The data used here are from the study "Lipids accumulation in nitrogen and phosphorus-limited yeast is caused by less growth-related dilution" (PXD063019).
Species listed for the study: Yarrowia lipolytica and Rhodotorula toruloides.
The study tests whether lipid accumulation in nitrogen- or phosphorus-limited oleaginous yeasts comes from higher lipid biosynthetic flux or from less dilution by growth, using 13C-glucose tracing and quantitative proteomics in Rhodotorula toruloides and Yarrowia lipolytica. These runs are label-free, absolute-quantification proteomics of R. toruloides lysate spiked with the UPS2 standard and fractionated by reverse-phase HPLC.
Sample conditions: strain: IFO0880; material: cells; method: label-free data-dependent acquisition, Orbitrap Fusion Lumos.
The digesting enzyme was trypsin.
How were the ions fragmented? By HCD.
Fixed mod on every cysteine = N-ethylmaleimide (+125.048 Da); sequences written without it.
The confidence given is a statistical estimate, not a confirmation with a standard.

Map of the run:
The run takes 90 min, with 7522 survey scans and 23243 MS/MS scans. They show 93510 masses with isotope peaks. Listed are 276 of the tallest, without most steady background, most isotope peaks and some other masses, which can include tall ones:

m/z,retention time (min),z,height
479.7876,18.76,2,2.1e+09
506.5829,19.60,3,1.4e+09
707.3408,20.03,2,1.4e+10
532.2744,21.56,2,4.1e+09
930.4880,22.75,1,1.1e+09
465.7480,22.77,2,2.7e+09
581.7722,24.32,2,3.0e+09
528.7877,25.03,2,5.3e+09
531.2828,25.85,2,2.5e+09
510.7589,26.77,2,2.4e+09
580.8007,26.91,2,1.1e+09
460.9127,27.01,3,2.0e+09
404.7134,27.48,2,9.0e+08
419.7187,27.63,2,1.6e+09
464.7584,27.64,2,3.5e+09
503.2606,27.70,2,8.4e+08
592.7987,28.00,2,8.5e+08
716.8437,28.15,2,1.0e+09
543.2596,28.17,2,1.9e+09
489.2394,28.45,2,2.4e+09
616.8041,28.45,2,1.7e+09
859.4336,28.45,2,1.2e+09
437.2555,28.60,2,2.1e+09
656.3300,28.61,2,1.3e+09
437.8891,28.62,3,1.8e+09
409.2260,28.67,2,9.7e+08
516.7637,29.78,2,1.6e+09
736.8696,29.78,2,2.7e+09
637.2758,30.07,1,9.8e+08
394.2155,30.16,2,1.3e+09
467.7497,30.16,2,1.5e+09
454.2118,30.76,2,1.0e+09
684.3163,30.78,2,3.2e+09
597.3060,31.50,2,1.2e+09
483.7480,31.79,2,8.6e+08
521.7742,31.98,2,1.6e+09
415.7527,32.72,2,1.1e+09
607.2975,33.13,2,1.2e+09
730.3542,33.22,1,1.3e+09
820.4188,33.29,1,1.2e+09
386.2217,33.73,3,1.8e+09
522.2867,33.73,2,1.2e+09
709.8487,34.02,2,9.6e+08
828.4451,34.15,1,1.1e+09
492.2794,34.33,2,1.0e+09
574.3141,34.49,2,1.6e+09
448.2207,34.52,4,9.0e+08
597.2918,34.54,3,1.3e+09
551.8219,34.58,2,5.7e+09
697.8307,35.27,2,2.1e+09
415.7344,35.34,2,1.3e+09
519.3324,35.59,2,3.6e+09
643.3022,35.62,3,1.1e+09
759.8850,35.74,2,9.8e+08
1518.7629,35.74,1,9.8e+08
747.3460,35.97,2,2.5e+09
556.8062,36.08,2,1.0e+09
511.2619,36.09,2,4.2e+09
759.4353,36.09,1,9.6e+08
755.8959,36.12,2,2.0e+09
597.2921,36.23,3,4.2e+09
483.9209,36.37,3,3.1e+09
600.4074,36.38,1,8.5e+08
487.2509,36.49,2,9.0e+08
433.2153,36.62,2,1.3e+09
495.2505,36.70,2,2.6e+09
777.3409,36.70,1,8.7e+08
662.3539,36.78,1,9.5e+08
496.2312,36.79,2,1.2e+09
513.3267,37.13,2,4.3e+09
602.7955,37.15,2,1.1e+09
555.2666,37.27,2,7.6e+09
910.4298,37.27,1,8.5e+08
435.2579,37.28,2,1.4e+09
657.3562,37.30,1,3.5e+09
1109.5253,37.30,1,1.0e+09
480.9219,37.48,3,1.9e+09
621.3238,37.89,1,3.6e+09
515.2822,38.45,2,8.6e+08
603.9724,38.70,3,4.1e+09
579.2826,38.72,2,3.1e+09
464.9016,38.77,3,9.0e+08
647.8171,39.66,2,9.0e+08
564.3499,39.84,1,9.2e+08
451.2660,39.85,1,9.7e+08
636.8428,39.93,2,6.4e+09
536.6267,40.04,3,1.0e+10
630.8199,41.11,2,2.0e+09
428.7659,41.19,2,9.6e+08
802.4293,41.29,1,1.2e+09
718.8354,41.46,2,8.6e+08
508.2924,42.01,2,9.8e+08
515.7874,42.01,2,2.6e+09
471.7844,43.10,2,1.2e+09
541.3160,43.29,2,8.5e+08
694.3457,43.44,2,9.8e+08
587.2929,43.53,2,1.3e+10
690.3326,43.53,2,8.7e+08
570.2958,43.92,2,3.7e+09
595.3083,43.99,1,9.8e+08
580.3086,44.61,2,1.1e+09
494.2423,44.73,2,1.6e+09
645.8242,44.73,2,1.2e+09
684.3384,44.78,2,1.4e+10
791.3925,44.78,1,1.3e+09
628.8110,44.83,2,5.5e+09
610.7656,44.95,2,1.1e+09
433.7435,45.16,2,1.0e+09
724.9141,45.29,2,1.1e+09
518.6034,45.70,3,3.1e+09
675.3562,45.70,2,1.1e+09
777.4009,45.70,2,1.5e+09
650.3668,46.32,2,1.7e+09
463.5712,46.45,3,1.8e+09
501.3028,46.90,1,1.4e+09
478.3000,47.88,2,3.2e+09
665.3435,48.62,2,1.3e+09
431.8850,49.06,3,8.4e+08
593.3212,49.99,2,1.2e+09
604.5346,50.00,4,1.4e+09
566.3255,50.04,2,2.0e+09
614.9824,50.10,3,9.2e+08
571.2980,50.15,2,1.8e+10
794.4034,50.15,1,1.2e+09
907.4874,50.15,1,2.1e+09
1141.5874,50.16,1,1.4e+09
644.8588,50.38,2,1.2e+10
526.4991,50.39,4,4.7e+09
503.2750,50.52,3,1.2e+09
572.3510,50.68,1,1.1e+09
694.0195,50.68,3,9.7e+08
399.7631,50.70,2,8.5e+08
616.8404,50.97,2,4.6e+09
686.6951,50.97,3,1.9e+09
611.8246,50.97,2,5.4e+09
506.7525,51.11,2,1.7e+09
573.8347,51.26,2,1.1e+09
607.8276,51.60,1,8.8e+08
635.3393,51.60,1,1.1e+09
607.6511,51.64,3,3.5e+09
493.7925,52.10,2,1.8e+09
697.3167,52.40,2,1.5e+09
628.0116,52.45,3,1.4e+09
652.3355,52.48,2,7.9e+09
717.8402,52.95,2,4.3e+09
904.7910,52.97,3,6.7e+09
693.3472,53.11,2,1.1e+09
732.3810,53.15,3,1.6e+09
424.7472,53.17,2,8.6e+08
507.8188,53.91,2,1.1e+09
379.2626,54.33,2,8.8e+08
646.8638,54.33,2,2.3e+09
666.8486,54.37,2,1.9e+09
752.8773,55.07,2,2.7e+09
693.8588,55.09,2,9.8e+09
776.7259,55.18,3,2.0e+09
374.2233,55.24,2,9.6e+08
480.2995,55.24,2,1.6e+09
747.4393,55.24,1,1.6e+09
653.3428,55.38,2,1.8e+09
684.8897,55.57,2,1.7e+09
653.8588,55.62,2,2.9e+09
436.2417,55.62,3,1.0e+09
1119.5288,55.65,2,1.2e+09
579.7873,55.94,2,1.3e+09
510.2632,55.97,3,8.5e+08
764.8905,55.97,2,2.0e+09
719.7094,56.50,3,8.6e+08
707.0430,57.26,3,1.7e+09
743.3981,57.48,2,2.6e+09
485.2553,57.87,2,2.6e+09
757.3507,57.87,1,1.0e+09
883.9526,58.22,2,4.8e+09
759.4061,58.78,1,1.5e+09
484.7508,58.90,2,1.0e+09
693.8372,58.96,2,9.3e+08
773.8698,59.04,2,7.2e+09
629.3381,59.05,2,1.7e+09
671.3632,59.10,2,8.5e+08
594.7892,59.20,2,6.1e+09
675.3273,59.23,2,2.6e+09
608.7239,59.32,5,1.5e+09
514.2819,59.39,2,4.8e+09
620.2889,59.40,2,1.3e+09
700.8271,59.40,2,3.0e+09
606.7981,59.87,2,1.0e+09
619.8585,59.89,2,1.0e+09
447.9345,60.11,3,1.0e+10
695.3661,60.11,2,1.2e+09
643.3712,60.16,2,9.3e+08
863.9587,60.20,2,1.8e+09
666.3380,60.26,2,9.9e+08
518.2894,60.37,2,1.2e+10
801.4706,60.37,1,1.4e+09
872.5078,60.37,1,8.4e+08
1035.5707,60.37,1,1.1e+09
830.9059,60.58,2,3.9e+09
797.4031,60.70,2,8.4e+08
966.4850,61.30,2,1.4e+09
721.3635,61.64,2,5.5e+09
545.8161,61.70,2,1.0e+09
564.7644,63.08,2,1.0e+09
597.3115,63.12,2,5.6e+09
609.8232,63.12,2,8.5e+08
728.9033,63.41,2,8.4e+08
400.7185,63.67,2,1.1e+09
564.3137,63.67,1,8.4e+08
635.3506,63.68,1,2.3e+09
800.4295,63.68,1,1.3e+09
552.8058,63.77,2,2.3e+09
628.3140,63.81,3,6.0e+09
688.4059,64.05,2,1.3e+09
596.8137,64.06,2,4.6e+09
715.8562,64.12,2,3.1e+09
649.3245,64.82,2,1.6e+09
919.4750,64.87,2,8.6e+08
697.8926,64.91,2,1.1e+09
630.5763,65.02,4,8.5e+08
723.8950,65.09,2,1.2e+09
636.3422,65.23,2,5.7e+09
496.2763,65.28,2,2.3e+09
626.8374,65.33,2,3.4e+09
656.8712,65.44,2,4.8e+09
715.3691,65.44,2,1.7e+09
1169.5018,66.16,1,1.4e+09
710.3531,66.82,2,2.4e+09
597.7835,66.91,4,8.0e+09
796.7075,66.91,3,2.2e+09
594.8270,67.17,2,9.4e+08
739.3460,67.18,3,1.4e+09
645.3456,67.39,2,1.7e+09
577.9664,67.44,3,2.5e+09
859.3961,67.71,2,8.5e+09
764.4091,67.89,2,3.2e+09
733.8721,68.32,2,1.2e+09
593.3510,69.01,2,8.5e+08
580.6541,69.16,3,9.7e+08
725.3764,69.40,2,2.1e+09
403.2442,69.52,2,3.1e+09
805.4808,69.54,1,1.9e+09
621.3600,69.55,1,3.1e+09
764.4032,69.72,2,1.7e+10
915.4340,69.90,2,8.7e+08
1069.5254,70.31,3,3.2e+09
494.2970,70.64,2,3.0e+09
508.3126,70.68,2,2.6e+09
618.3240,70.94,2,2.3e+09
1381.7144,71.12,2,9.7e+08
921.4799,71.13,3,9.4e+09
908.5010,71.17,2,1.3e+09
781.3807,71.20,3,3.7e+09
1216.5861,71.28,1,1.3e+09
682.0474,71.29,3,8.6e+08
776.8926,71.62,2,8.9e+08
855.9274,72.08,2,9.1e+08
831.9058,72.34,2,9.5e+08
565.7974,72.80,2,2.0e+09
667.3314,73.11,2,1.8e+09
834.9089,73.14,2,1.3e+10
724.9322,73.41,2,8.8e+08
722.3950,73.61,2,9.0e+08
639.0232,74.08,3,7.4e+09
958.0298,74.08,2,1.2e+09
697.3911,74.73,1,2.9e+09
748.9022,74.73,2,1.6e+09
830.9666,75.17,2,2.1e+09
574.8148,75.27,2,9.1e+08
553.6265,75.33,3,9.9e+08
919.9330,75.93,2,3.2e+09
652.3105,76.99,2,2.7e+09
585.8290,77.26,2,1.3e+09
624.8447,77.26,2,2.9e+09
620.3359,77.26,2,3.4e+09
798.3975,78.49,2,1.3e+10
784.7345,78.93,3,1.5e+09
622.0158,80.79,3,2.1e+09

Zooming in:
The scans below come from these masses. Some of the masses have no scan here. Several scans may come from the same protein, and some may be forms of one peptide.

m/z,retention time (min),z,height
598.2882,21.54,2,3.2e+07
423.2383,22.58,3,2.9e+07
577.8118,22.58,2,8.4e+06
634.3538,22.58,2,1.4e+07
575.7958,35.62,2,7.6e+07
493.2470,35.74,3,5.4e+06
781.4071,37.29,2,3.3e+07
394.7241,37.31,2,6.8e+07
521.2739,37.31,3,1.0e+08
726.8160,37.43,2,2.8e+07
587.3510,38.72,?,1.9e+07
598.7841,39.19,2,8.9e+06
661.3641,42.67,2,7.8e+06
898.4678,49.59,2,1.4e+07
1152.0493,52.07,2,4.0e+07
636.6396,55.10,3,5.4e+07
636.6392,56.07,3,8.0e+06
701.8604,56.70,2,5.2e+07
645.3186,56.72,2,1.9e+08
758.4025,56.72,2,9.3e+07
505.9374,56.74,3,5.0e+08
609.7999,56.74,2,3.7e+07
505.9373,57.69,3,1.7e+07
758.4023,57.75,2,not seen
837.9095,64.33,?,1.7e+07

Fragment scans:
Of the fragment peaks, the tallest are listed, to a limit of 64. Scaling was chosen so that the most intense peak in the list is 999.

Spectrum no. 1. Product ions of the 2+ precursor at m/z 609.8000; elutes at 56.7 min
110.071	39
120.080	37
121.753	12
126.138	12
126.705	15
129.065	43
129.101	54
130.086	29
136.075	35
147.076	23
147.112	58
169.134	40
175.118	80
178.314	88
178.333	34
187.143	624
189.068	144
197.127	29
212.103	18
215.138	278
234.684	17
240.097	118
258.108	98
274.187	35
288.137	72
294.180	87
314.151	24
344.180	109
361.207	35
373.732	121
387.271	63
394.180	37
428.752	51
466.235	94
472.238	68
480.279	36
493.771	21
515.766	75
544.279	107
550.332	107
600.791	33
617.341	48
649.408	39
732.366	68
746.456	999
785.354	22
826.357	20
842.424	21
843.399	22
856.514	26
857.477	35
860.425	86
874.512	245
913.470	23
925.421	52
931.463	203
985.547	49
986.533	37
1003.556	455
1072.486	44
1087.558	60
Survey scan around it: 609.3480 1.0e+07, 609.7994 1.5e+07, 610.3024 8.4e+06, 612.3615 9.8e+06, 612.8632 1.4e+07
Top hit: MGVAQDHSVFK, confident
Source protein: BY PROTMAP: gi|472586028|gb|EMS23570.1| septin AspB [Rhodosporidium toruloides NP11] gi|647395569|emb|CDR37087.1| RHTO0S02e10594g1_1 [Rhodosporidium toruloides] (FGENESH: predicted gene_1.117, A0A0K3CAT7)
Assigned peaks: y1 147.112, y2 294.180, y4 480.279, y5 617.341, y6 732.366, y7 860.425, y8 931.463, y8++ 466.235, y9++ 515.766, y10 1087.558, y10++ 544.279, b2 189.068, b3 288.137, b8 826.357, b9 925.421, b10 1072.486, y1-H2O 129.101, y1-NH3 130.086, y7-H2O 842.424, y7-NH3 843.399, parent-H2O++ 600.791, Imm-H 110.071, Imm-F 120.080

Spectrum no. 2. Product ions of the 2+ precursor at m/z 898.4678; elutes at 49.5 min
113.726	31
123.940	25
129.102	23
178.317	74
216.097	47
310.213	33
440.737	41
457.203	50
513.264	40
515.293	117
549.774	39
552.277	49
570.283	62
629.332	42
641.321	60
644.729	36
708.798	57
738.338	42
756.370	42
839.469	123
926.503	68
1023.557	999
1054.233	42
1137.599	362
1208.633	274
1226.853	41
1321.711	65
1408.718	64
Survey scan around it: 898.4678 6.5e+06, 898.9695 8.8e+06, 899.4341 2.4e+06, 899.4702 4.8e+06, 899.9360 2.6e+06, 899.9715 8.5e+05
Top hit: AGSATSLANPSPLNPAATR, confident
Source protein: Rho GTPase (Rt10032_c01g0248, A0A511K7A8)
Assigned peaks: y5 515.293, y6 629.332, y8 839.469, y9 926.503, y10 1023.557, y11 1137.599, y12 1208.633, y13 1321.711, b3 216.097, b6-H2O 457.203, b7-H2O 570.283, b8-H2O 641.321

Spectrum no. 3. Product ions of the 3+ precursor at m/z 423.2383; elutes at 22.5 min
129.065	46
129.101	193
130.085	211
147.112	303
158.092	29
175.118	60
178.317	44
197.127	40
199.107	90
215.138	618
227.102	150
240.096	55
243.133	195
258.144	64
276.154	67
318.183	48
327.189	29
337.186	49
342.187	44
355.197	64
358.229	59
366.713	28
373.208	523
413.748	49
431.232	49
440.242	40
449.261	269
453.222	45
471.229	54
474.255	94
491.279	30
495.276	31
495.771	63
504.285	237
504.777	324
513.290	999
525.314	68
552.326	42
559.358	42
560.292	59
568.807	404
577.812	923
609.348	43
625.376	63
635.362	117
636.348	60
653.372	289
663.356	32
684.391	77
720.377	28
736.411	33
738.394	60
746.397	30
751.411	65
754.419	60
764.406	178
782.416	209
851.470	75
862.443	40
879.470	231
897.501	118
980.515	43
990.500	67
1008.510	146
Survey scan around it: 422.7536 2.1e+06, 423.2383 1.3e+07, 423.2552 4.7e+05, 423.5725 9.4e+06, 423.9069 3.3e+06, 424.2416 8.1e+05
Top hit: LEQGRPLTPEK, confident
Source protein: BY PROTMAP: gi|472586028|gb|EMS23570.1| septin AspB [Rhodosporidium toruloides NP11] gi|647395569|emb|CDR37087.1| RHTO0S02e10594g1_1 [Rhodosporidium toruloides] (FGENESH: predicted gene_1.117, A0A0K3CAT7)
Assigned peaks: y1 147.112, y2 276.154, y3 373.208, y4 474.255, y6 684.391, y8++ 449.261, y9++ 513.290, y10++ 577.812, b2 243.133, y1-H2O 129.101, y1-NH3 130.085, y2-H2O 258.144, y3-H2O 355.197, y9-H2O++ 504.285, y9-NH3++ 504.777, y10-H2O++ 568.807, b6-H2O 663.356, a2 215.138, internal TP 199.107, internal PE 227.102, internal QGR 342.187, internal EQGR 471.229

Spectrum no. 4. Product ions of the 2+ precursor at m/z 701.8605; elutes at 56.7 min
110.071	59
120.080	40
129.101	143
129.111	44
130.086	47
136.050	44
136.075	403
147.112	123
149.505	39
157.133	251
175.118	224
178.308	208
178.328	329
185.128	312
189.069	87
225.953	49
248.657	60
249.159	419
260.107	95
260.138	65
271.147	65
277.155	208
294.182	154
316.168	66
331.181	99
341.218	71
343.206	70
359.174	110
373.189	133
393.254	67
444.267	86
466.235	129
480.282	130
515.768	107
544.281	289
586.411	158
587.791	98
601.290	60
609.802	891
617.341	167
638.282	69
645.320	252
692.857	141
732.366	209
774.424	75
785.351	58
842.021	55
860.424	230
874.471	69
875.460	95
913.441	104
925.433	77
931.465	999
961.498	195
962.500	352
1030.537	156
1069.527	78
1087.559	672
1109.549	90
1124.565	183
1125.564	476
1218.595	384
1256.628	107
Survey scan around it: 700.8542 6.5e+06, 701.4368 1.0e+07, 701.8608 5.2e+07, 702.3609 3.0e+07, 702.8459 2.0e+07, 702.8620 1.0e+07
Relative to scan 1, this peptide measures about 184.12 Da heavier. The two peak together, so the shorter may have broken off the longer in the ion source. Recurring here: that scan's y5, y6, y7, y8, y8++, y9++, y10 and y10++. Moved by the same mass: that scan's b2 to 373.189 (b4 here), b9 to 1109.549 (b11 here), b10 to 1256.628 (b12 here).
Top hit: LAMGVAQDHSVFK, confident
Source protein: BY PROTMAP: gi|472586028|gb|EMS23570.1| septin AspB [Rhodosporidium toruloides NP11] gi|647395569|emb|CDR37087.1| RHTO0S02e10594g1_1 [Rhodosporidium toruloides] (FGENESH: predicted gene_1.117, A0A0K3CAT7)
Assigned peaks: y1 147.112, y2 294.182, y3 393.254, y4 480.282, y5 617.341, y6 732.366, y7 860.424, y8 931.465, y8++ 466.235, y9 1030.537, y9++ 515.768, y10 1087.559, y10++ 544.281, y11 1218.595, y11++ 609.802, y12++ 645.320, b2 185.128, b3 316.168, b4 373.189, b11 1109.549, b12 1256.628, y1-H2O 129.101, y1-NH3 130.086, y2-NH3 277.155, y8-H2O 913.441, y10-H2O 1069.527, y11-NH3++ 601.290, a2 157.133, parent-H2O++ 692.857, internal MG 189.069, internal AMG 260.107, internal AMGV 359.174, Imm-H 110.071, Imm-F 120.080

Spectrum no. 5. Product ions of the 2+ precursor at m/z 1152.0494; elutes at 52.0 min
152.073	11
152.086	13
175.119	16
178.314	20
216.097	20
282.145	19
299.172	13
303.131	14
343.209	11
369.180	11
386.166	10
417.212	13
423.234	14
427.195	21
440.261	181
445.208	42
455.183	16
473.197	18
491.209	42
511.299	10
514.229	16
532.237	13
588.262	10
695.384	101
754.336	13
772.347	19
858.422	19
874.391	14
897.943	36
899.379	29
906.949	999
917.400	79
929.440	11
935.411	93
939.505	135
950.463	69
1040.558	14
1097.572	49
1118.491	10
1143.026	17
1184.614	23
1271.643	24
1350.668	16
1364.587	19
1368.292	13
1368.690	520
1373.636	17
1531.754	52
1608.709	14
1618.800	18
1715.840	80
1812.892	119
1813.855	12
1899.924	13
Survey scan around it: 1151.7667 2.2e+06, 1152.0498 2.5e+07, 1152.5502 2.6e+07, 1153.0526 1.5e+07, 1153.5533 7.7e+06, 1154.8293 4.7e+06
Top hit: STSQSPPSYPSSGTPFPSAPPAR, confident
Source protein: BY PROTMAP: gi|472587293|gb|EMS24792.1| Rho guanyl-nucleotide exchange factor [Rhodosporidium toruloides NP11] gi|647401220|emb|CDR47302.1| RHTO0S14e01948g1_1 [Rhodosporidium toruloides] (FGENESH: predicted gene_2.580, A0A0K3CAI0)
Assigned peaks: y1 175.119, y3 343.209, y4 440.261, y5 511.299, y7 695.384, y9 939.505, y10 1040.558, y11 1097.572, y12 1184.614, y13 1271.643, y14 1368.690, y15 1531.754, y16 1618.800, y17 1715.840, y17++ 858.422, y18 1812.892, y18++ 906.949, y19 1899.924, y19++ 950.463, b5 491.209, b6 588.262, b8 772.347, b9 935.411, b14 1364.587, b16 1608.709, y4-NH3 423.234, y14-H2O 1350.668, y18-H2O++ 897.943, b4-H2O 386.166, b5-H2O 473.197, b8-H2O 754.336, b9-H2O 917.400, internal SQ 216.097, internal SPP 282.145, internal SQS 303.131, internal SPPS 369.180, internal PPSY 445.208, internal PSYPS 532.237

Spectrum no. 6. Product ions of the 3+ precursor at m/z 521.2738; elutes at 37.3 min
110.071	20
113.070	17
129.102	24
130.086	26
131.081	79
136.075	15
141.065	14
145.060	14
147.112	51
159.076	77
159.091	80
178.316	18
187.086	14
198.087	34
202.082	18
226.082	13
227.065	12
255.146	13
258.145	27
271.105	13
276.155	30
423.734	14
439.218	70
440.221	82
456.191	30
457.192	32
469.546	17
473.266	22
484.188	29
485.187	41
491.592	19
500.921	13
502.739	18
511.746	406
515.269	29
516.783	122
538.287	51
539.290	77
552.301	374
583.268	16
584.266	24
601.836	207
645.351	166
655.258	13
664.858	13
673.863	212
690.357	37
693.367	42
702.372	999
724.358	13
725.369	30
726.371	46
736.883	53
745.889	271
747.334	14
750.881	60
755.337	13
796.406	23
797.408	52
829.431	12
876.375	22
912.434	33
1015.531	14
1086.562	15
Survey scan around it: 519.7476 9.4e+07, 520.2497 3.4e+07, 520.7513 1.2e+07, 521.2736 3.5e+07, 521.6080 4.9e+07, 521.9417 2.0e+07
Top hit: ASGGSVASVRPFSSPR, confident
Source protein: BY PROTMAP: gi|472587293|gb|EMS24792.1| Rho guanyl-nucleotide exchange factor [Rhodosporidium toruloides NP11] gi|647401220|emb|CDR47302.1| RHTO0S14e01948g1_1 [Rhodosporidium toruloides] (FGENESH: predicted gene_2.580, A0A0K3CAI0)
Assigned peaks: y6 690.357, y7++ 423.734, y8++ 473.266, y9++ 516.783, y10++ 552.301, y11++ 601.836, y12++ 645.351, y13++ 673.863, y14++ 702.372, y15++ 745.889, b2 159.076, y2-NH3 255.146, y7-NH3 829.431, y9-NH3 1015.531, y10-NH3 1086.562, y13-H2O++ 664.858, y14-H2O++ 693.367, y15-H2O++ 736.883, b2-H2O 141.065, b3-H2O 198.087, a2 131.081, parent-H2O+++ 515.269, internal SG 145.060, internal SGG 202.082, internal SVA 258.145

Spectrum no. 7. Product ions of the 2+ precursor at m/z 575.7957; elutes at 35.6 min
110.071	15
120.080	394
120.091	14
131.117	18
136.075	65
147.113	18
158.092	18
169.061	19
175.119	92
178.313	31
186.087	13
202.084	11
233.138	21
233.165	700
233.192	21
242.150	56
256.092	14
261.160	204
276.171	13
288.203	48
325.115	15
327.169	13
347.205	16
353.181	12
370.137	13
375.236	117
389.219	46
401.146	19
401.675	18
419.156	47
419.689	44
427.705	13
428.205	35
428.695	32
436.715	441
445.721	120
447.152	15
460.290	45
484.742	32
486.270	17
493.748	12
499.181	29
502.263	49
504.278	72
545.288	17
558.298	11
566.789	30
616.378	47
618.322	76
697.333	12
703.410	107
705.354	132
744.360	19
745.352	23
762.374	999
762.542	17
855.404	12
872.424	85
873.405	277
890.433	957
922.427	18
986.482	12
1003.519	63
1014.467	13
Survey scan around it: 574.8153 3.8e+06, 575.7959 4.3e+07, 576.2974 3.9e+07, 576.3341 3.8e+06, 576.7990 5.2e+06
Top hit: FLQGSNESLR, confident
Source protein: BY PROTMAP: gi|472587293|gb|EMS24792.1| Rho guanyl-nucleotide exchange factor [Rhodosporidium toruloides NP11] gi|647401220|emb|CDR47302.1| RHTO0S14e01948g1_1 [Rhodosporidium toruloides] (FGENESH: predicted gene_2.580, A0A0K3CAI0)
Assigned peaks: y1 175.119, y2 288.203, y3 375.236, y4 504.278, y5 618.322, y6 705.354, y6++ 353.181, y7 762.374, y8 890.433, y8++ 445.721, y9 1003.519, y9++ 502.263, b2 261.160, b3 389.219, y1-NH3 158.092, y4-H2O 486.270, y7-H2O 744.360, y7-NH3 745.352, y8-H2O 872.424, y8-NH3 873.405, y8-H2O++ 436.715, y9-NH3++ 493.748, a2 233.165, parent-H2O++ 566.789, internal QG 186.087, internal SN 202.084, internal LQ 242.150, Imm-F 120.080

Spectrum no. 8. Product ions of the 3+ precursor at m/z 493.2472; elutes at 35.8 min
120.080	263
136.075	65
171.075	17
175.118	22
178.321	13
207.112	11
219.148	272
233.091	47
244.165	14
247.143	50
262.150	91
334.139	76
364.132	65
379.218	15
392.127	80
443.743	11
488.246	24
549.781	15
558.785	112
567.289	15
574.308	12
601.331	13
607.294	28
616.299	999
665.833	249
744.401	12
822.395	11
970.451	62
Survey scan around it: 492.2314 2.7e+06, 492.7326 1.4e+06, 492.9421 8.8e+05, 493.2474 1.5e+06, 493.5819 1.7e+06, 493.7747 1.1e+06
Top hit: FVDETERLPESR, confident
Source protein: BY PROTMAP: gi|472587293|gb|EMS24792.1| Rho guanyl-nucleotide exchange factor [Rhodosporidium toruloides NP11] gi|647401220|emb|CDR47302.1| RHTO0S14e01948g1_1 [Rhodosporidium toruloides] (FGENESH: predicted gene_2.580, A0A0K3CAI0)
Assigned peaks: y1 175.118, y2 262.150, y4 488.246, y5 601.331, y6++ 379.218, y7++ 443.743, y9++ 558.785, y10++ 616.299, y11++ 665.833, b2 247.143, y9-H2O++ 549.781, y10-H2O++ 607.294, a2 219.148, Imm-F 120.080

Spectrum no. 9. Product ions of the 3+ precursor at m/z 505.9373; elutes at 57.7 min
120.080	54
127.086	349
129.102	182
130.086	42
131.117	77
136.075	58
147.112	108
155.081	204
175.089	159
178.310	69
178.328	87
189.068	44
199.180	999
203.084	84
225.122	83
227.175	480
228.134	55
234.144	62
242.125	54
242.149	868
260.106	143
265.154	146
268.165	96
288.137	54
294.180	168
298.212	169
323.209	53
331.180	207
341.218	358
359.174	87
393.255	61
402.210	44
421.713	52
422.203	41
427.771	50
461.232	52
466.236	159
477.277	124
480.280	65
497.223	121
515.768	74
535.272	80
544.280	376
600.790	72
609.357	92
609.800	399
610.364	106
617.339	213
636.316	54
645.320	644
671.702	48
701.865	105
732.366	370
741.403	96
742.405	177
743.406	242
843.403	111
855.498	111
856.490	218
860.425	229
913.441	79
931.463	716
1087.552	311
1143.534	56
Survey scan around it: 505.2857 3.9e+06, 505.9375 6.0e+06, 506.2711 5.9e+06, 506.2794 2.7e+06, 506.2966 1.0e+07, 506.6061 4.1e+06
Relative to scan 4, the neutral mass is about 113.08 Da heavier. The peaks in common include that scan's y7, y8, y8++, y9++, y10, y10++, y11++ and y12++. Moved by the same mass: that scan's b2 to 298.212 (b3 here).
Top hit: LLAMGVAQDHSVFK, confident
Source protein: BY PROTMAP: gi|472586028|gb|EMS23570.1| septin AspB [Rhodosporidium toruloides NP11] gi|647395569|emb|CDR37087.1| RHTO0S02e10594g1_1 [Rhodosporidium toruloides] (FGENESH: predicted gene_1.117, A0A0K3CAT7)
Assigned peaks: y1 147.112, y2 294.180, y4 480.280, y5 617.339, y6 732.366, y7 860.425, y8 931.463, y8++ 466.236, y9++ 515.768, y10 1087.552, y10++ 544.280, y11++ 609.800, y12++ 645.320, y13++ 701.865, b2 227.175, b3 298.212, y1-H2O 129.102, y1-NH3 130.086, y7-NH3 843.403, y7-H2O++ 421.713, y7-NH3++ 422.203, y10-H2O++ 535.272, y11-H2O++ 600.790, y12-H2O++ 636.316, a2 199.180, internal AM-CO 175.089, internal MG 189.068, internal AM 203.084, internal GVA 228.134, internal AMG 260.106, internal MGV 288.137, internal AMGV 359.174, Imm-F 120.080

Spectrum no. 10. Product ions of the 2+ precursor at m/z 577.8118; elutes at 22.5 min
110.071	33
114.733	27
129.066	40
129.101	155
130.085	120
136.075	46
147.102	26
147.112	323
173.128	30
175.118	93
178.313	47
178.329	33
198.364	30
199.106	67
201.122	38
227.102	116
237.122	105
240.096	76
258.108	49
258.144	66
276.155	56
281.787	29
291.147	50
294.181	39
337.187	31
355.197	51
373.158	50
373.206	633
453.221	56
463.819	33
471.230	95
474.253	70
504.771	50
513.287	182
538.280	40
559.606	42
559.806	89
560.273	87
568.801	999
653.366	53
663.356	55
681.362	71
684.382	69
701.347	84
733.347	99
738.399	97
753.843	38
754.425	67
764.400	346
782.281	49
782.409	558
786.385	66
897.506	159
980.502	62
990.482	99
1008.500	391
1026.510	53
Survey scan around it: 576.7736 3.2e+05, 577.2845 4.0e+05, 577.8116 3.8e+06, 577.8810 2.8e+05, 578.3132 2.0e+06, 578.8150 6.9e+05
Compared with scan 3, the neutral mass is about 113.08 Da lighter. The two peak together, so the shorter may have broken off the longer in the ion source. The peaks in common include scan 3's y1, y2, y3, y4, y6 and y9++.
Top hit: EQGRPLTPEK, confident
Source protein: BY PROTMAP: gi|472586028|gb|EMS23570.1| septin AspB [Rhodosporidium toruloides NP11] gi|647395569|emb|CDR37087.1| RHTO0S02e10594g1_1 [Rhodosporidium toruloides] (FGENESH: predicted gene_1.117, A0A0K3CAT7)
Assigned peaks: y1 147.112, y2 276.155, y3 373.206, y4 474.253, y6 684.382, y8 897.506, y9++ 513.287, b2 258.108, b4 471.230, b6 681.362, b7 782.409, b9 1008.500, y1-H2O 129.101, y1-NH3 130.085, y2-H2O 258.144, y3-H2O 355.197, y9-NH3++ 504.771, b2-H2O 240.096, b4-H2O 453.221, b6-H2O 663.356, b7-H2O 764.400, b9-H2O 990.482, a6 653.366, parent-H2O++ 568.801, internal TP 199.106, internal PE 227.102, internal PLTPE 538.280

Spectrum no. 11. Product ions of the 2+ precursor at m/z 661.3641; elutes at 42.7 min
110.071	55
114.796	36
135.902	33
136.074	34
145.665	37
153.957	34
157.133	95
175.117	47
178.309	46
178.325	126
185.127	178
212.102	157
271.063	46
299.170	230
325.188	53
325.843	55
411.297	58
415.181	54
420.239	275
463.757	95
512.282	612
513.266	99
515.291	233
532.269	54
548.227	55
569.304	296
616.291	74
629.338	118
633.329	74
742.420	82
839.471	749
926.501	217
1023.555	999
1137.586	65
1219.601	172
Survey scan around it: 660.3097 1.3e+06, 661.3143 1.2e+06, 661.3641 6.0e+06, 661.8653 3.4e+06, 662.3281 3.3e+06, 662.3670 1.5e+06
Against scan 2, this peptide measures about 474.21 Da lighter. Shared peaks include scan 2's y5, y6, y8, y9, y10 and y11.
Top hit: LANPSPLNPAATR, confident
Source protein: Rho GTPase (Rt10032_c01g0248, A0A511K7A8)
Assigned peaks: y1 175.117, y5 515.291, y6 629.338, y7 742.420, y8 839.471, y8++ 420.239, y9 926.501, y9++ 463.757, y10 1023.555, y10++ 512.282, y11 1137.586, y11++ 569.304, b2 185.127, b3 299.170, a2 157.133, internal NP 212.102, internal PLN 325.188

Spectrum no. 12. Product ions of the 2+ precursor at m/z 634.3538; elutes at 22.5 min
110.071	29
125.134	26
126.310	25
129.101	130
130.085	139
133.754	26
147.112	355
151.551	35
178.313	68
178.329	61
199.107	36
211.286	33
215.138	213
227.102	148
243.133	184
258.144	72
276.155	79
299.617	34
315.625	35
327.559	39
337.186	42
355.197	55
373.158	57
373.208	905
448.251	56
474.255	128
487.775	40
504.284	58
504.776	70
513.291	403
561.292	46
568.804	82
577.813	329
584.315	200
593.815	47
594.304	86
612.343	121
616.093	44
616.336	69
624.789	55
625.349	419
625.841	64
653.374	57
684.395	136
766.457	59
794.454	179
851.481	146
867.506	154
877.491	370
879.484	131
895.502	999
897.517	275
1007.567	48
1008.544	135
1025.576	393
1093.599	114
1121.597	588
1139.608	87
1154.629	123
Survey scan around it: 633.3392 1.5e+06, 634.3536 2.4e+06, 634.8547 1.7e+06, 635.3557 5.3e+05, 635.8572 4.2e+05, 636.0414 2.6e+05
Same neutral mass as scan 3, in a different charge state and at about the same time. Shared peaks include that scan's b2, y1, y2, y3, y4, y6, y9++ and y10++.
Top hit: LEQGRPLTPEK, confident
Source protein: BY PROTMAP: gi|472586028|gb|EMS23570.1| septin AspB [Rhodosporidium toruloides NP11] gi|647395569|emb|CDR37087.1| RHTO0S02e10594g1_1 [Rhodosporidium toruloides] (FGENESH: predicted gene_1.117, A0A0K3CAT7)
Assigned peaks: y1 147.112, y2 276.155, y3 373.208, y4 474.255, y6 684.395, y8 897.517, y9 1025.576, y9++ 513.291, y10 1154.629, y10++ 577.813, b2 243.133, b5 584.315, b7 794.454, b8 895.502, b8++ 448.251, b10 1121.597, y1-H2O 129.101, y1-NH3 130.085, y2-H2O 258.144, y3-H2O 355.197, y9-H2O 1007.567, y9-NH3 1008.544, y9-H2O++ 504.284, y9-NH3++ 504.776, y10-H2O++ 568.804, b8-H2O 877.491, b9-H2O++ 487.775, a2 215.138, a7 766.457, a8 867.506, a10 1093.599, parent-H2O++ 625.349, parent-NH3++ 625.841, internal TP 199.107, internal PE 227.102

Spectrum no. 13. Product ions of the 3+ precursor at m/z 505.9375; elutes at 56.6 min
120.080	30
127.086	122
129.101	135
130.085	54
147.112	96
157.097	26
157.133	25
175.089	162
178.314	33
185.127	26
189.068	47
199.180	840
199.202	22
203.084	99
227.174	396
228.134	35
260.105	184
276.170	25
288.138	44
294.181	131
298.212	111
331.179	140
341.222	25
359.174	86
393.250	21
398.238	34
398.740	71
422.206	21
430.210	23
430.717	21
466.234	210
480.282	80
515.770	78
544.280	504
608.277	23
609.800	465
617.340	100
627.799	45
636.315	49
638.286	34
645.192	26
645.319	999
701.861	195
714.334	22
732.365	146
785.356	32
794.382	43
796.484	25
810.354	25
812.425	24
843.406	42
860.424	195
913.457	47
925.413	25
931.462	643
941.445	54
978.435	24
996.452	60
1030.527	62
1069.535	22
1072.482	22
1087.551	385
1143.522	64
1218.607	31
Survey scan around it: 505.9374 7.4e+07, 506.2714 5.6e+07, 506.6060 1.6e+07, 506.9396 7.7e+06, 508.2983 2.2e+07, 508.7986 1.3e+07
The same precursor as scan 9. Recurring here: scan 9's y8, y8++, y9++, y10, y10++, y11++, y12++ and y13++.
Top hit: LLAMGVAQDHSVFK, confident
Source protein: BY PROTMAP: gi|472586028|gb|EMS23570.1| septin AspB [Rhodosporidium toruloides NP11] gi|647395569|emb|CDR37087.1| RHTO0S02e10594g1_1 [Rhodosporidium toruloides] (FGENESH: predicted gene_1.117, A0A0K3CAT7)
Assigned peaks: y1 147.112, y2 294.181, y3 393.250, y4 480.282, y5 617.340, y6 732.365, y7 860.424, y7++ 430.717, y8 931.462, y8++ 466.234, y9 1030.527, y9++ 515.770, y10 1087.551, y10++ 544.280, y11++ 609.800, y12++ 645.319, y13++ 701.861, b2 227.174, b3 298.212, y1-H2O 129.101, y1-NH3 130.085, y2-H2O 276.170, y7-NH3 843.406, y7-NH3++ 422.206, y8-H2O 913.457, y10-H2O 1069.535, y12-H2O++ 636.315, a2 199.180, internal GV 157.097, internal LA-CO 157.133, internal AM-CO 175.089, internal LA 185.127, internal MG 189.068, internal AM 203.084, internal GVA 228.134, internal AMG 260.105, internal MGV 288.138, internal AMGV 359.174, Imm-F 120.080

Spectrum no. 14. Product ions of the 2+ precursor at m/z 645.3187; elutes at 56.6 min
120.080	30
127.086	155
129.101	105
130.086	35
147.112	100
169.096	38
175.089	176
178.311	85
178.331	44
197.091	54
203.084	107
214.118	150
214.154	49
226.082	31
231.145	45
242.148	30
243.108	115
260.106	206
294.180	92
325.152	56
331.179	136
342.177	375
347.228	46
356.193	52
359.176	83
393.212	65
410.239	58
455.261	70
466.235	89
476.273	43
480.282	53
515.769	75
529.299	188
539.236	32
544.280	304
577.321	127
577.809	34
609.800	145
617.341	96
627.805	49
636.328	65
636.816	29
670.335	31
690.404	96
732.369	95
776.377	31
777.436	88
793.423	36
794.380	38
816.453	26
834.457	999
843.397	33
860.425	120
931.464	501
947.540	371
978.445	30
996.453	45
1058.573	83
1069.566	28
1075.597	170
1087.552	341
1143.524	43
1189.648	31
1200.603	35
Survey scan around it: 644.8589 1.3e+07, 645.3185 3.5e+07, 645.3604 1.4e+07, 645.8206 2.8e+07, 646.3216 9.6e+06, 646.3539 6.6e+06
Against scan 1, the neutral mass is about 71.04 Da heavier. The two peak together, so the shorter may have broken off the longer in the ion source. The peaks in common include that scan's y5, y6, y7, y8, y8++, y9++, y10 and y10++. Moved by the same mass: that scan's b2 to 260.106 (b3 here), b3 to 359.176 (b4 here), b9 to 996.453 (b10 here), b10 to 1143.524 (b11 here).
Top hit: AMGVAQDHSVFK, confident
Source protein: BY PROTMAP: gi|472586028|gb|EMS23570.1| septin AspB [Rhodosporidium toruloides NP11] gi|647395569|emb|CDR37087.1| RHTO0S02e10594g1_1 [Rhodosporidium toruloides] (FGENESH: predicted gene_1.117, A0A0K3CAT7)
Assigned peaks: y1 147.112, y2 294.180, y4 480.282, y5 617.341, y6 732.369, y7 860.425, y8 931.464, y8++ 466.235, y9++ 515.769, y10 1087.552, y10++ 544.280, y11++ 609.800, b2 203.084, b3 260.106, b4 359.176, b10 996.453, b11 1143.524, y1-H2O 129.101, y1-NH3 130.086, y7-NH3 843.397, b10-H2O 978.445, a2 175.089, a4 331.179, internal GVAQ 356.193, Imm-F 120.080

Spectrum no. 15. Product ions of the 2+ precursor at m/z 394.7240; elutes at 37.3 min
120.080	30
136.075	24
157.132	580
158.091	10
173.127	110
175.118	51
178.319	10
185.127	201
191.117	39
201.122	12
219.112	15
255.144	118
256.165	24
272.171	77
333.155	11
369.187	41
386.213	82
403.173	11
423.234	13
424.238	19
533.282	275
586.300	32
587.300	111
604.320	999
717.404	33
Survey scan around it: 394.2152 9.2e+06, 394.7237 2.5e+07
Top hit: ALAFNPR, confident
Source protein: RHTO0S20e01376g1_1 (RHTO0S_20e01376g, A0A061BFQ0)
Assigned peaks: y1 175.118, y2 272.171, y3 386.213, y4 533.282, y5 604.320, y6 717.404, b2 185.127, b3 256.165, y1-NH3 158.091, y2-NH3 255.144, y3-NH3 369.187, a2 157.132, internal AF-CO 191.117, internal AF 219.112, internal AFN 333.155, Imm-F 120.080

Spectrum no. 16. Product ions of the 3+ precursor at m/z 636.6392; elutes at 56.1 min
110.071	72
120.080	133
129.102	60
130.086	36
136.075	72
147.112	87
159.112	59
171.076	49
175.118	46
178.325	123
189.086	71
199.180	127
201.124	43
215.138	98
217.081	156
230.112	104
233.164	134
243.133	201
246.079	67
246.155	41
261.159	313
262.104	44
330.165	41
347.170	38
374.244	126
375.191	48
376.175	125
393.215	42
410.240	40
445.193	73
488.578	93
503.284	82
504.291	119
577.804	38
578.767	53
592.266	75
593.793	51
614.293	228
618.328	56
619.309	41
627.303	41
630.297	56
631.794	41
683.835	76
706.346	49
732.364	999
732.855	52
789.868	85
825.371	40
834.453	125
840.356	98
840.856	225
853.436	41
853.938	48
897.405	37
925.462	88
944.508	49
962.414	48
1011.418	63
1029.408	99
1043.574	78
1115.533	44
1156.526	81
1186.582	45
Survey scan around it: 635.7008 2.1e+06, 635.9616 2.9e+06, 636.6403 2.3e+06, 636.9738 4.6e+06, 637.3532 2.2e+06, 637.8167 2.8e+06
Top hit: TDLDPPLPTHEDEVAMK, fairly confident
Source protein: Acyl-protein thioesterase 1 (FGENESH: predicted gene_3.666, A0A0K3C9E5)
Assigned peaks: y1 147.112, y10 1156.526, y10++ 578.767, y12++ 683.835, y13++ 732.364, y14++ 789.868, b2 217.081, b3 330.165, b4 445.193, y1-H2O 129.102, y1-NH3 130.086, a2 189.086, Imm-H 110.071

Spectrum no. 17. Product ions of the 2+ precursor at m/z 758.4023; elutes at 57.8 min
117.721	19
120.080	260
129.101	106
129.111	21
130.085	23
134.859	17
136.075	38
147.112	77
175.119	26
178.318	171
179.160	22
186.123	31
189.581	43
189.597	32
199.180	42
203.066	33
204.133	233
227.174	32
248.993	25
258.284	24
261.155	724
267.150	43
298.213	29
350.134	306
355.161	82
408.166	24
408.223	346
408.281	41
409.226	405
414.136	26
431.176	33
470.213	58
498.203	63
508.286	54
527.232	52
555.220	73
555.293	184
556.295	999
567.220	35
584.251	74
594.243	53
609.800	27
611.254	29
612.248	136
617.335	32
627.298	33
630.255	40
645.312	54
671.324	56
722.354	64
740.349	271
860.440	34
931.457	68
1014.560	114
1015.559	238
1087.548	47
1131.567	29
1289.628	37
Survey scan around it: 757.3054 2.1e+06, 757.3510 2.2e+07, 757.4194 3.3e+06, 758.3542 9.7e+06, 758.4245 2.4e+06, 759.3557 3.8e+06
The same neutral mass as scan 9, in a different charge state and at about the same time. Shared peaks include that scan's b2, b3, y1, y5, y8, y10, y11++ and y12++.
Top hit: LLAMGVAQDHSVFK, fairly confident
Source protein: BY PROTMAP: gi|472586028|gb|EMS23570.1| septin AspB [Rhodosporidium toruloides NP11] gi|647395569|emb|CDR37087.1| RHTO0S02e10594g1_1 [Rhodosporidium toruloides] (FGENESH: predicted gene_1.117, A0A0K3CAT7)
Assigned peaks: y1 147.112, y5 617.335, y8 931.457, y10 1087.548, y11++ 609.800, y12 1289.628, y12++ 645.312, b2 227.174, b3 298.213, y1-H2O 129.101, y1-NH3 130.085, a2 199.180, Imm-F 120.080

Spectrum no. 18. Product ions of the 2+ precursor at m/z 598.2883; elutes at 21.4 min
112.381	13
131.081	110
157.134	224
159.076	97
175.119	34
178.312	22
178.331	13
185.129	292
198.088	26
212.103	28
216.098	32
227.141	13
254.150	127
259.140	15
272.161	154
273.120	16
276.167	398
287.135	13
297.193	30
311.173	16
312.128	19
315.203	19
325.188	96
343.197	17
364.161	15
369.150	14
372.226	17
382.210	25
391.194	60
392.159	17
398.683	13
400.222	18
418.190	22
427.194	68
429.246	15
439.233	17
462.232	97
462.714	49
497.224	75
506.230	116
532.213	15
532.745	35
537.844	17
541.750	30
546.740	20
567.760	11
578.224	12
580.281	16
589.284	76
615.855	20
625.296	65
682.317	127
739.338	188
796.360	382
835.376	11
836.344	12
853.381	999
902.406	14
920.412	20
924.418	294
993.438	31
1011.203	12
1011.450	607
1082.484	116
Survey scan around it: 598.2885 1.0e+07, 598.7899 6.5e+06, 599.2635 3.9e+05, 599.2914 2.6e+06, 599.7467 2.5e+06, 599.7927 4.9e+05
Top hit: LASAGGGGYADTR, confident
Source protein: BY PROTMAP: gi|472587293|gb|EMS24792.1| Rho guanyl-nucleotide exchange factor [Rhodosporidium toruloides NP11] gi|647401220|emb|CDR47302.1| RHTO0S14e01948g1_1 [Rhodosporidium toruloides] (FGENESH: predicted gene_2.580, A0A0K3CAI0)
Assigned peaks: y1 175.119, y2 276.167, y3 391.194, y4 462.232, y5 625.296, y6 682.317, y7 739.338, y8 796.360, y8++ 398.683, y9 853.381, y9++ 427.194, y10 924.418, y10++ 462.714, y11 1011.450, y11++ 506.230, y12 1082.484, y12++ 541.750, b2 185.129, b3 272.161, b4 343.197, b5 400.222, b11 920.412, y2-NH3 259.140, y9-H2O 835.376, y9-H2O++ 418.190, y11-H2O 993.438, y11-H2O++ 497.224, y12-H2O++ 532.745, b3-H2O 254.150, b4-H2O 325.188, b5-H2O 382.210, b6-H2O 439.233, b11-H2O 902.406, a2 157.134, a4 315.203, a5 372.226, parent-H2O++ 589.284, internal AS-CO 131.081, internal AS 159.076, internal SAG-H2O 198.088, internal SAG 216.098, internal SAGG 273.120, internal ASAG 287.135

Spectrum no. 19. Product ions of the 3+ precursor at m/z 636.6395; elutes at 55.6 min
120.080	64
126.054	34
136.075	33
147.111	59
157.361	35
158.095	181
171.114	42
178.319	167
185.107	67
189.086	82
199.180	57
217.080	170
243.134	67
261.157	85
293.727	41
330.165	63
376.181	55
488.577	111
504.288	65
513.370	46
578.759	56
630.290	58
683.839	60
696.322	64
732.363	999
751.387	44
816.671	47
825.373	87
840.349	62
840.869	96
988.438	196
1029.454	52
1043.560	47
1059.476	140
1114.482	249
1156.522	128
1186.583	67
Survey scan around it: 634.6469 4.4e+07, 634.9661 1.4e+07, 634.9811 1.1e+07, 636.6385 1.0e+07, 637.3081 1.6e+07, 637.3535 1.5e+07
The same precursor as scan 16 and at about the same time. Recurring here: scan 16's b2, b3, y1, y10, y10++, y12++ and y13++.
Top hit: TDLDPPLPTHEDEVAMK, fairly confident
Source protein: Acyl-protein thioesterase 1 (FGENESH: predicted gene_3.666, A0A0K3C9E5)
Assigned peaks: y1 147.111, y9 1059.476, y10 1156.522, y10++ 578.759, y12++ 683.839, y13++ 732.363, b2 217.080, b3 330.165, a2 189.086

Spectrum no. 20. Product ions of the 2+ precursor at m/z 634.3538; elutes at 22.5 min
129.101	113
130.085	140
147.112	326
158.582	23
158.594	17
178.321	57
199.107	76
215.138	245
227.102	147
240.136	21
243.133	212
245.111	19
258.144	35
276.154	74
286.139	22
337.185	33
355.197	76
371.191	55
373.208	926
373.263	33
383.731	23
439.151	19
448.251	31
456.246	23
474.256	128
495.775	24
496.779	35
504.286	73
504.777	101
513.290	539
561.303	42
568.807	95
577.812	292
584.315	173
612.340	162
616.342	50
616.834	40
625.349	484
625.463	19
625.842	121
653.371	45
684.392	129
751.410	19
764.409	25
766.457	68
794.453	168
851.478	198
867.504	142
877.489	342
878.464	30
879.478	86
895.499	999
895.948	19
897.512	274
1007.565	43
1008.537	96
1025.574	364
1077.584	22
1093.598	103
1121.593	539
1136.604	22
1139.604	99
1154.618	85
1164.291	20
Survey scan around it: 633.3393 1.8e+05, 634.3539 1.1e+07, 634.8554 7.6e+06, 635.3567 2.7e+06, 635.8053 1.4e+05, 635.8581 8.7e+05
The same precursor as scan 12 and at about the same time. Recurring here: scan 12's y3, y4, y6, y8, y9, y9++, y10 and y10++.
Top hit: LEQGRPLTPEK, confident
Source protein: BY PROTMAP: gi|472586028|gb|EMS23570.1| septin AspB [Rhodosporidium toruloides NP11] gi|647395569|emb|CDR37087.1| RHTO0S02e10594g1_1 [Rhodosporidium toruloides] (FGENESH: predicted gene_1.117, A0A0K3CAT7)
Assigned peaks: y1 147.112, y2 276.154, y3 373.208, y4 474.256, y6 684.392, y8 897.512, y9 1025.574, y9++ 513.290, y10 1154.618, y10++ 577.812, b2 243.133, b3 371.191, b5 584.315, b7 794.453, b8 895.499, b8++ 448.251, b9++ 496.779, b10 1121.593, b10++ 561.303, y1-H2O 129.101, y1-NH3 130.085, y2-H2O 258.144, y3-H2O 355.197, y4-H2O 456.246, y9-H2O 1007.565, y9-NH3 1008.537, y9-H2O++ 504.286, y9-NH3++ 504.777, y10-H2O 1136.604, y10-H2O++ 568.807, b8-H2O 877.489, b8-NH3 878.464, a2 215.138, a7 766.457, a8 867.504, a10 1093.598, parent-H2O++ 625.349, parent-NH3++ 625.842, internal TP 199.107, internal PE 227.102

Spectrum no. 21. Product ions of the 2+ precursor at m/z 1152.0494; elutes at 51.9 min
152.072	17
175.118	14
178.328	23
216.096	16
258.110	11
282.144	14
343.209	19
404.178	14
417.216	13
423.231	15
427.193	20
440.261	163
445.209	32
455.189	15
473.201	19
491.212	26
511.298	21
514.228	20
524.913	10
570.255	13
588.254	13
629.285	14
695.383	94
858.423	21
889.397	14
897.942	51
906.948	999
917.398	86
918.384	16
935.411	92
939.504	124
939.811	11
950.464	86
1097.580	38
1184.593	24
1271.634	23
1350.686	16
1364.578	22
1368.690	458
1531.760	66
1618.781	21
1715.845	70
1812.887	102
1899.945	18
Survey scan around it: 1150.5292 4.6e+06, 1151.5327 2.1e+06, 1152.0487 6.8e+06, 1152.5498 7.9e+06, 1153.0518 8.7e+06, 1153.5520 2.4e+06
Same precursor as scan 5 and at about the same time. Recurring here: that scan's y14, y15, y16, y17, y17++, y18, y18++ and y19++.
Top hit: STSQSPPSYPSSGTPFPSAPPAR, confident
Source protein: BY PROTMAP: gi|472587293|gb|EMS24792.1| Rho guanyl-nucleotide exchange factor [Rhodosporidium toruloides NP11] gi|647401220|emb|CDR47302.1| RHTO0S14e01948g1_1 [Rhodosporidium toruloides] (FGENESH: predicted gene_2.580, A0A0K3CAI0)
Assigned peaks: y1 175.118, y3 343.209, y4 440.261, y5 511.298, y7 695.383, y9 939.504, y11 1097.580, y12 1184.593, y13 1271.634, y14 1368.690, y15 1531.760, y16 1618.781, y17 1715.845, y17++ 858.423, y18 1812.887, y18++ 906.948, y19++ 950.464, b4 404.178, b5 491.212, b9 935.411, y4-NH3 423.231, y14-H2O 1350.686, y18-H2O++ 897.942, b3-H2O 258.110, b5-H2O 473.201, b6-H2O 570.255, b9-H2O 917.398, b9-NH3 918.384, internal SQ 216.096, internal SPP 282.144, internal PPSY 445.209

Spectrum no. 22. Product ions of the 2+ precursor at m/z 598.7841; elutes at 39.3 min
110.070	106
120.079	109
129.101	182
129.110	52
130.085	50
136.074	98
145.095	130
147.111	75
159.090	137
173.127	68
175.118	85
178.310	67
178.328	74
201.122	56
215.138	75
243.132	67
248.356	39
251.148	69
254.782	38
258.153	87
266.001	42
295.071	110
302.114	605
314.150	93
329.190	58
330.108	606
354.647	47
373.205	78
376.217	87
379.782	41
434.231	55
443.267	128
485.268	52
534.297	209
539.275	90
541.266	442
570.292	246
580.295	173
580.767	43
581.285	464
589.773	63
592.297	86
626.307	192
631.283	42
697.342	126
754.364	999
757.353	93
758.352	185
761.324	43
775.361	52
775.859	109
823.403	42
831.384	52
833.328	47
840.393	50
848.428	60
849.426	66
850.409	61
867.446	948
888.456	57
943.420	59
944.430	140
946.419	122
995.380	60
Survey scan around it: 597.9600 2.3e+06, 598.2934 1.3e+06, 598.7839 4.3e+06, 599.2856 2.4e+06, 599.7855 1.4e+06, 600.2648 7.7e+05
Top hit: TCLGASYGTAK, confident
Source protein: V-type proton ATPase proteolipid subunit (AAT19DRAFT_9748, A0A061BCF8)
Assigned peaks: y1 147.111, y4 376.217, y5 539.275, y6 626.307, y7 697.342, y8 754.364, y9 867.446, y9++ 434.231, b2 330.108, y1-H2O 129.101, y1-NH3 130.085, y2-NH3 201.122, a2 302.114, parent-H2O++ 589.773, Imm-Y 136.074

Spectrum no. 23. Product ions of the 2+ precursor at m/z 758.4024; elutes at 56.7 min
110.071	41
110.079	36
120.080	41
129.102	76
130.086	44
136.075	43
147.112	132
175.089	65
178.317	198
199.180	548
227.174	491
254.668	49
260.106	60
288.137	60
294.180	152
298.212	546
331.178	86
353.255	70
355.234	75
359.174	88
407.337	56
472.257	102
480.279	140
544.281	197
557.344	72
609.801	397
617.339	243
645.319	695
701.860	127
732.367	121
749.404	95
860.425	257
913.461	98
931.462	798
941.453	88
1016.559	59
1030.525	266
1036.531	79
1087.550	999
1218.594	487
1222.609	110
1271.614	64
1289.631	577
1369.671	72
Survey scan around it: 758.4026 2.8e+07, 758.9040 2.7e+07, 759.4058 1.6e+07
The same neutral mass as scan 9, in a different charge state. Shared peaks include scan 9's y6, y7, y8, y10, y10++, y11++, y12++ and y13++.
Top hit: LLAMGVAQDHSVFK, confident
Source protein: BY PROTMAP: gi|472586028|gb|EMS23570.1| septin AspB [Rhodosporidium toruloides NP11] gi|647395569|emb|CDR37087.1| RHTO0S02e10594g1_1 [Rhodosporidium toruloides] (FGENESH: predicted gene_1.117, A0A0K3CAT7)
Assigned peaks: y1 147.112, y2 294.180, y4 480.279, y5 617.339, y6 732.367, y7 860.425, y8 931.462, y9 1030.525, y10 1087.550, y10++ 544.281, y11 1218.594, y11++ 609.801, y12 1289.631, y12++ 645.319, y13++ 701.860, b2 227.174, b3 298.212, b10 1036.531, b12 1222.609, y1-H2O 129.102, y1-NH3 130.086, y8-H2O 913.461, y12-H2O 1271.614, a2 199.180, parent-H2O++ 749.404, internal AMG 260.106, internal MGV 288.137, internal AMGV 359.174, Imm-H 110.071, Imm-F 120.080

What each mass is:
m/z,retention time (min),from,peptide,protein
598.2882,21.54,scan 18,LASAGGGGYADTR,BY PROTMAP: gi|472587293|gb|EMS24792.1| Rho guanyl-nucleotide exchange factor [Rhodosporidium toruloides NP11] gi|647401220|emb|CDR47302.1| RHTO0S14e01948g1_1 [Rhodosporidium toruloides] (A0A0K3CAI0)
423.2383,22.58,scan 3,LEQGRPLTPEK,BY PROTMAP: gi|472586028|gb|EMS23570.1| septin AspB [Rhodosporidium toruloides NP11] gi|647395569|emb|CDR37087.1| RHTO0S02e10594g1_1 [Rhodosporidium toruloides] (A0A0K3CAT7)
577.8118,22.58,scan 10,EQGRPLTPEK,BY PROTMAP: gi|472586028|gb|EMS23570.1| septin AspB [Rhodosporidium toruloides NP11] gi|647395569|emb|CDR37087.1| RHTO0S02e10594g1_1 [Rhodosporidium toruloides] (A0A0K3CAT7)
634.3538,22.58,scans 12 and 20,LEQGRPLTPEK,BY PROTMAP: gi|472586028|gb|EMS23570.1| septin AspB [Rhodosporidium toruloides NP11] gi|647395569|emb|CDR37087.1| RHTO0S02e10594g1_1 [Rhodosporidium toruloides] (A0A0K3CAT7)
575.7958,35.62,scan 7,FLQGSNESLR,BY PROTMAP: gi|472587293|gb|EMS24792.1| Rho guanyl-nucleotide exchange factor [Rhodosporidium toruloides NP11] gi|647401220|emb|CDR47302.1| RHTO0S14e01948g1_1 [Rhodosporidium toruloides] (A0A0K3CAI0)
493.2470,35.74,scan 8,FVDETERLPESR,BY PROTMAP: gi|472587293|gb|EMS24792.1| Rho guanyl-nucleotide exchange factor [Rhodosporidium toruloides NP11] gi|647401220|emb|CDR47302.1| RHTO0S14e01948g1_1 [Rhodosporidium toruloides] (A0A0K3CAI0)
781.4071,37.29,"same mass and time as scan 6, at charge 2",ASGGSVASVRPFSSPR,BY PROTMAP: gi|472587293|gb|EMS24792.1| Rho guanyl-nucleotide exchange factor [Rhodosporidium toruloides NP11] gi|647401220|emb|CDR47302.1| RHTO0S14e01948g1_1 [Rhodosporidium toruloides] (A0A0K3CAI0)
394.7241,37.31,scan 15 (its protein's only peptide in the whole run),ALAFNPR,RHTO0S20e01376g1_1 (A0A061BFQ0) (rests on one peptide)
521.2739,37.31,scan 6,ASGGSVASVRPFSSPR,BY PROTMAP: gi|472587293|gb|EMS24792.1| Rho guanyl-nucleotide exchange factor [Rhodosporidium toruloides NP11] gi|647401220|emb|CDR47302.1| RHTO0S14e01948g1_1 [Rhodosporidium toruloides] (A0A0K3CAI0)
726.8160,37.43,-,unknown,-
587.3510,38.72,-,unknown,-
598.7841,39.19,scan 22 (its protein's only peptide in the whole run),TCLGASYGTAK,V-type proton ATPase proteolipid subunit (A0A061BCF8) (rests on one peptide)
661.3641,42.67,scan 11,LANPSPLNPAATR,Rho GTPase (A0A511K7A8)
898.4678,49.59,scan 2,AGSATSLANPSPLNPAATR,Rho GTPase (A0A511K7A8)
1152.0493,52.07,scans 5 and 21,STSQSPPSYPSSGTPFPSAPPAR,BY PROTMAP: gi|472587293|gb|EMS24792.1| Rho guanyl-nucleotide exchange factor [Rhodosporidium toruloides NP11] gi|647401220|emb|CDR47302.1| RHTO0S14e01948g1_1 [Rhodosporidium toruloides] (A0A0K3CAI0)
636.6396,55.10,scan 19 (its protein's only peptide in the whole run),TDLDPPLPTHEDEVAMK,Acyl-protein thioesterase 1 (A0A0K3C9E5) (rests on one peptide)
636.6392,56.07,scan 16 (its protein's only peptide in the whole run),TDLDPPLPTHEDEVAMK,Acyl-protein thioesterase 1 (A0A0K3C9E5) (rests on one peptide)
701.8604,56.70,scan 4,LAMGVAQDHSVFK,BY PROTMAP: gi|472586028|gb|EMS23570.1| septin AspB [Rhodosporidium toruloides NP11] gi|647395569|emb|CDR37087.1| RHTO0S02e10594g1_1 [Rhodosporidium toruloides] (A0A0K3CAT7)
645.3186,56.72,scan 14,AMGVAQDHSVFK,BY PROTMAP: gi|472586028|gb|EMS23570.1| septin AspB [Rhodosporidium toruloides NP11] gi|647395569|emb|CDR37087.1| RHTO0S02e10594g1_1 [Rhodosporidium toruloides] (A0A0K3CAT7)
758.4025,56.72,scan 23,LLAMGVAQDHSVFK,BY PROTMAP: gi|472586028|gb|EMS23570.1| septin AspB [Rhodosporidium toruloides NP11] gi|647395569|emb|CDR37087.1| RHTO0S02e10594g1_1 [Rhodosporidium toruloides] (A0A0K3CAT7)
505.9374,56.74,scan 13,LLAMGVAQDHSVFK,BY PROTMAP: gi|472586028|gb|EMS23570.1| septin AspB [Rhodosporidium toruloides NP11] gi|647395569|emb|CDR37087.1| RHTO0S02e10594g1_1 [Rhodosporidium toruloides] (A0A0K3CAT7)
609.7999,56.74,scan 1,MGVAQDHSVFK,BY PROTMAP: gi|472586028|gb|EMS23570.1| septin AspB [Rhodosporidium toruloides NP11] gi|647395569|emb|CDR37087.1| RHTO0S02e10594g1_1 [Rhodosporidium toruloides] (A0A0K3CAT7)
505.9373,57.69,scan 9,LLAMGVAQDHSVFK,BY PROTMAP: gi|472586028|gb|EMS23570.1| septin AspB [Rhodosporidium toruloides NP11] gi|647395569|emb|CDR37087.1| RHTO0S02e10594g1_1 [Rhodosporidium toruloides] (A0A0K3CAT7)
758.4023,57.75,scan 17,LLAMGVAQDHSVFK,BY PROTMAP: gi|472586028|gb|EMS23570.1| septin AspB [Rhodosporidium toruloides NP11] gi|647395569|emb|CDR37087.1| RHTO0S02e10594g1_1 [Rhodosporidium toruloides] (A0A0K3CAT7)
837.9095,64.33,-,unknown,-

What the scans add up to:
- Scans 1, 3, 4, 9, 10, 12, 13, 14, 17, 20 and 23: 6 peptides of BY PROTMAP: gi|472586028|gb|EMS23570.1| septin AspB [Rhodosporidium toruloides NP11] gi|647395569|emb|CDR37087.1| RHTO0S02e10594g1_1 [Rhodosporidium toruloides] (FGENESH: predicted gene_1.117, A0A0K3CAT7). These scans cover residues 315-328 and 401-411 of its 422 residues.
- Scans 2 and 11: 2 peptides of Rho GTPase (Rt10032_c01g0248, A0A511K7A8). These scans cover residues 316-334 of its 890 residues.
- Scans 5, 6, 7, 8, 18 and 21: 5 peptides of BY PROTMAP: gi|472587293|gb|EMS24792.1| Rho guanyl-nucleotide exchange factor [Rhodosporidium toruloides NP11] gi|647401220|emb|CDR47302.1| RHTO0S14e01948g1_1 [Rhodosporidium toruloides] (FGENESH: predicted gene_2.580, A0A0K3CAI0). These scans cover residues 228-243, 475-487, 686-708, 931-942 and 1329-1338 of its 1547 residues.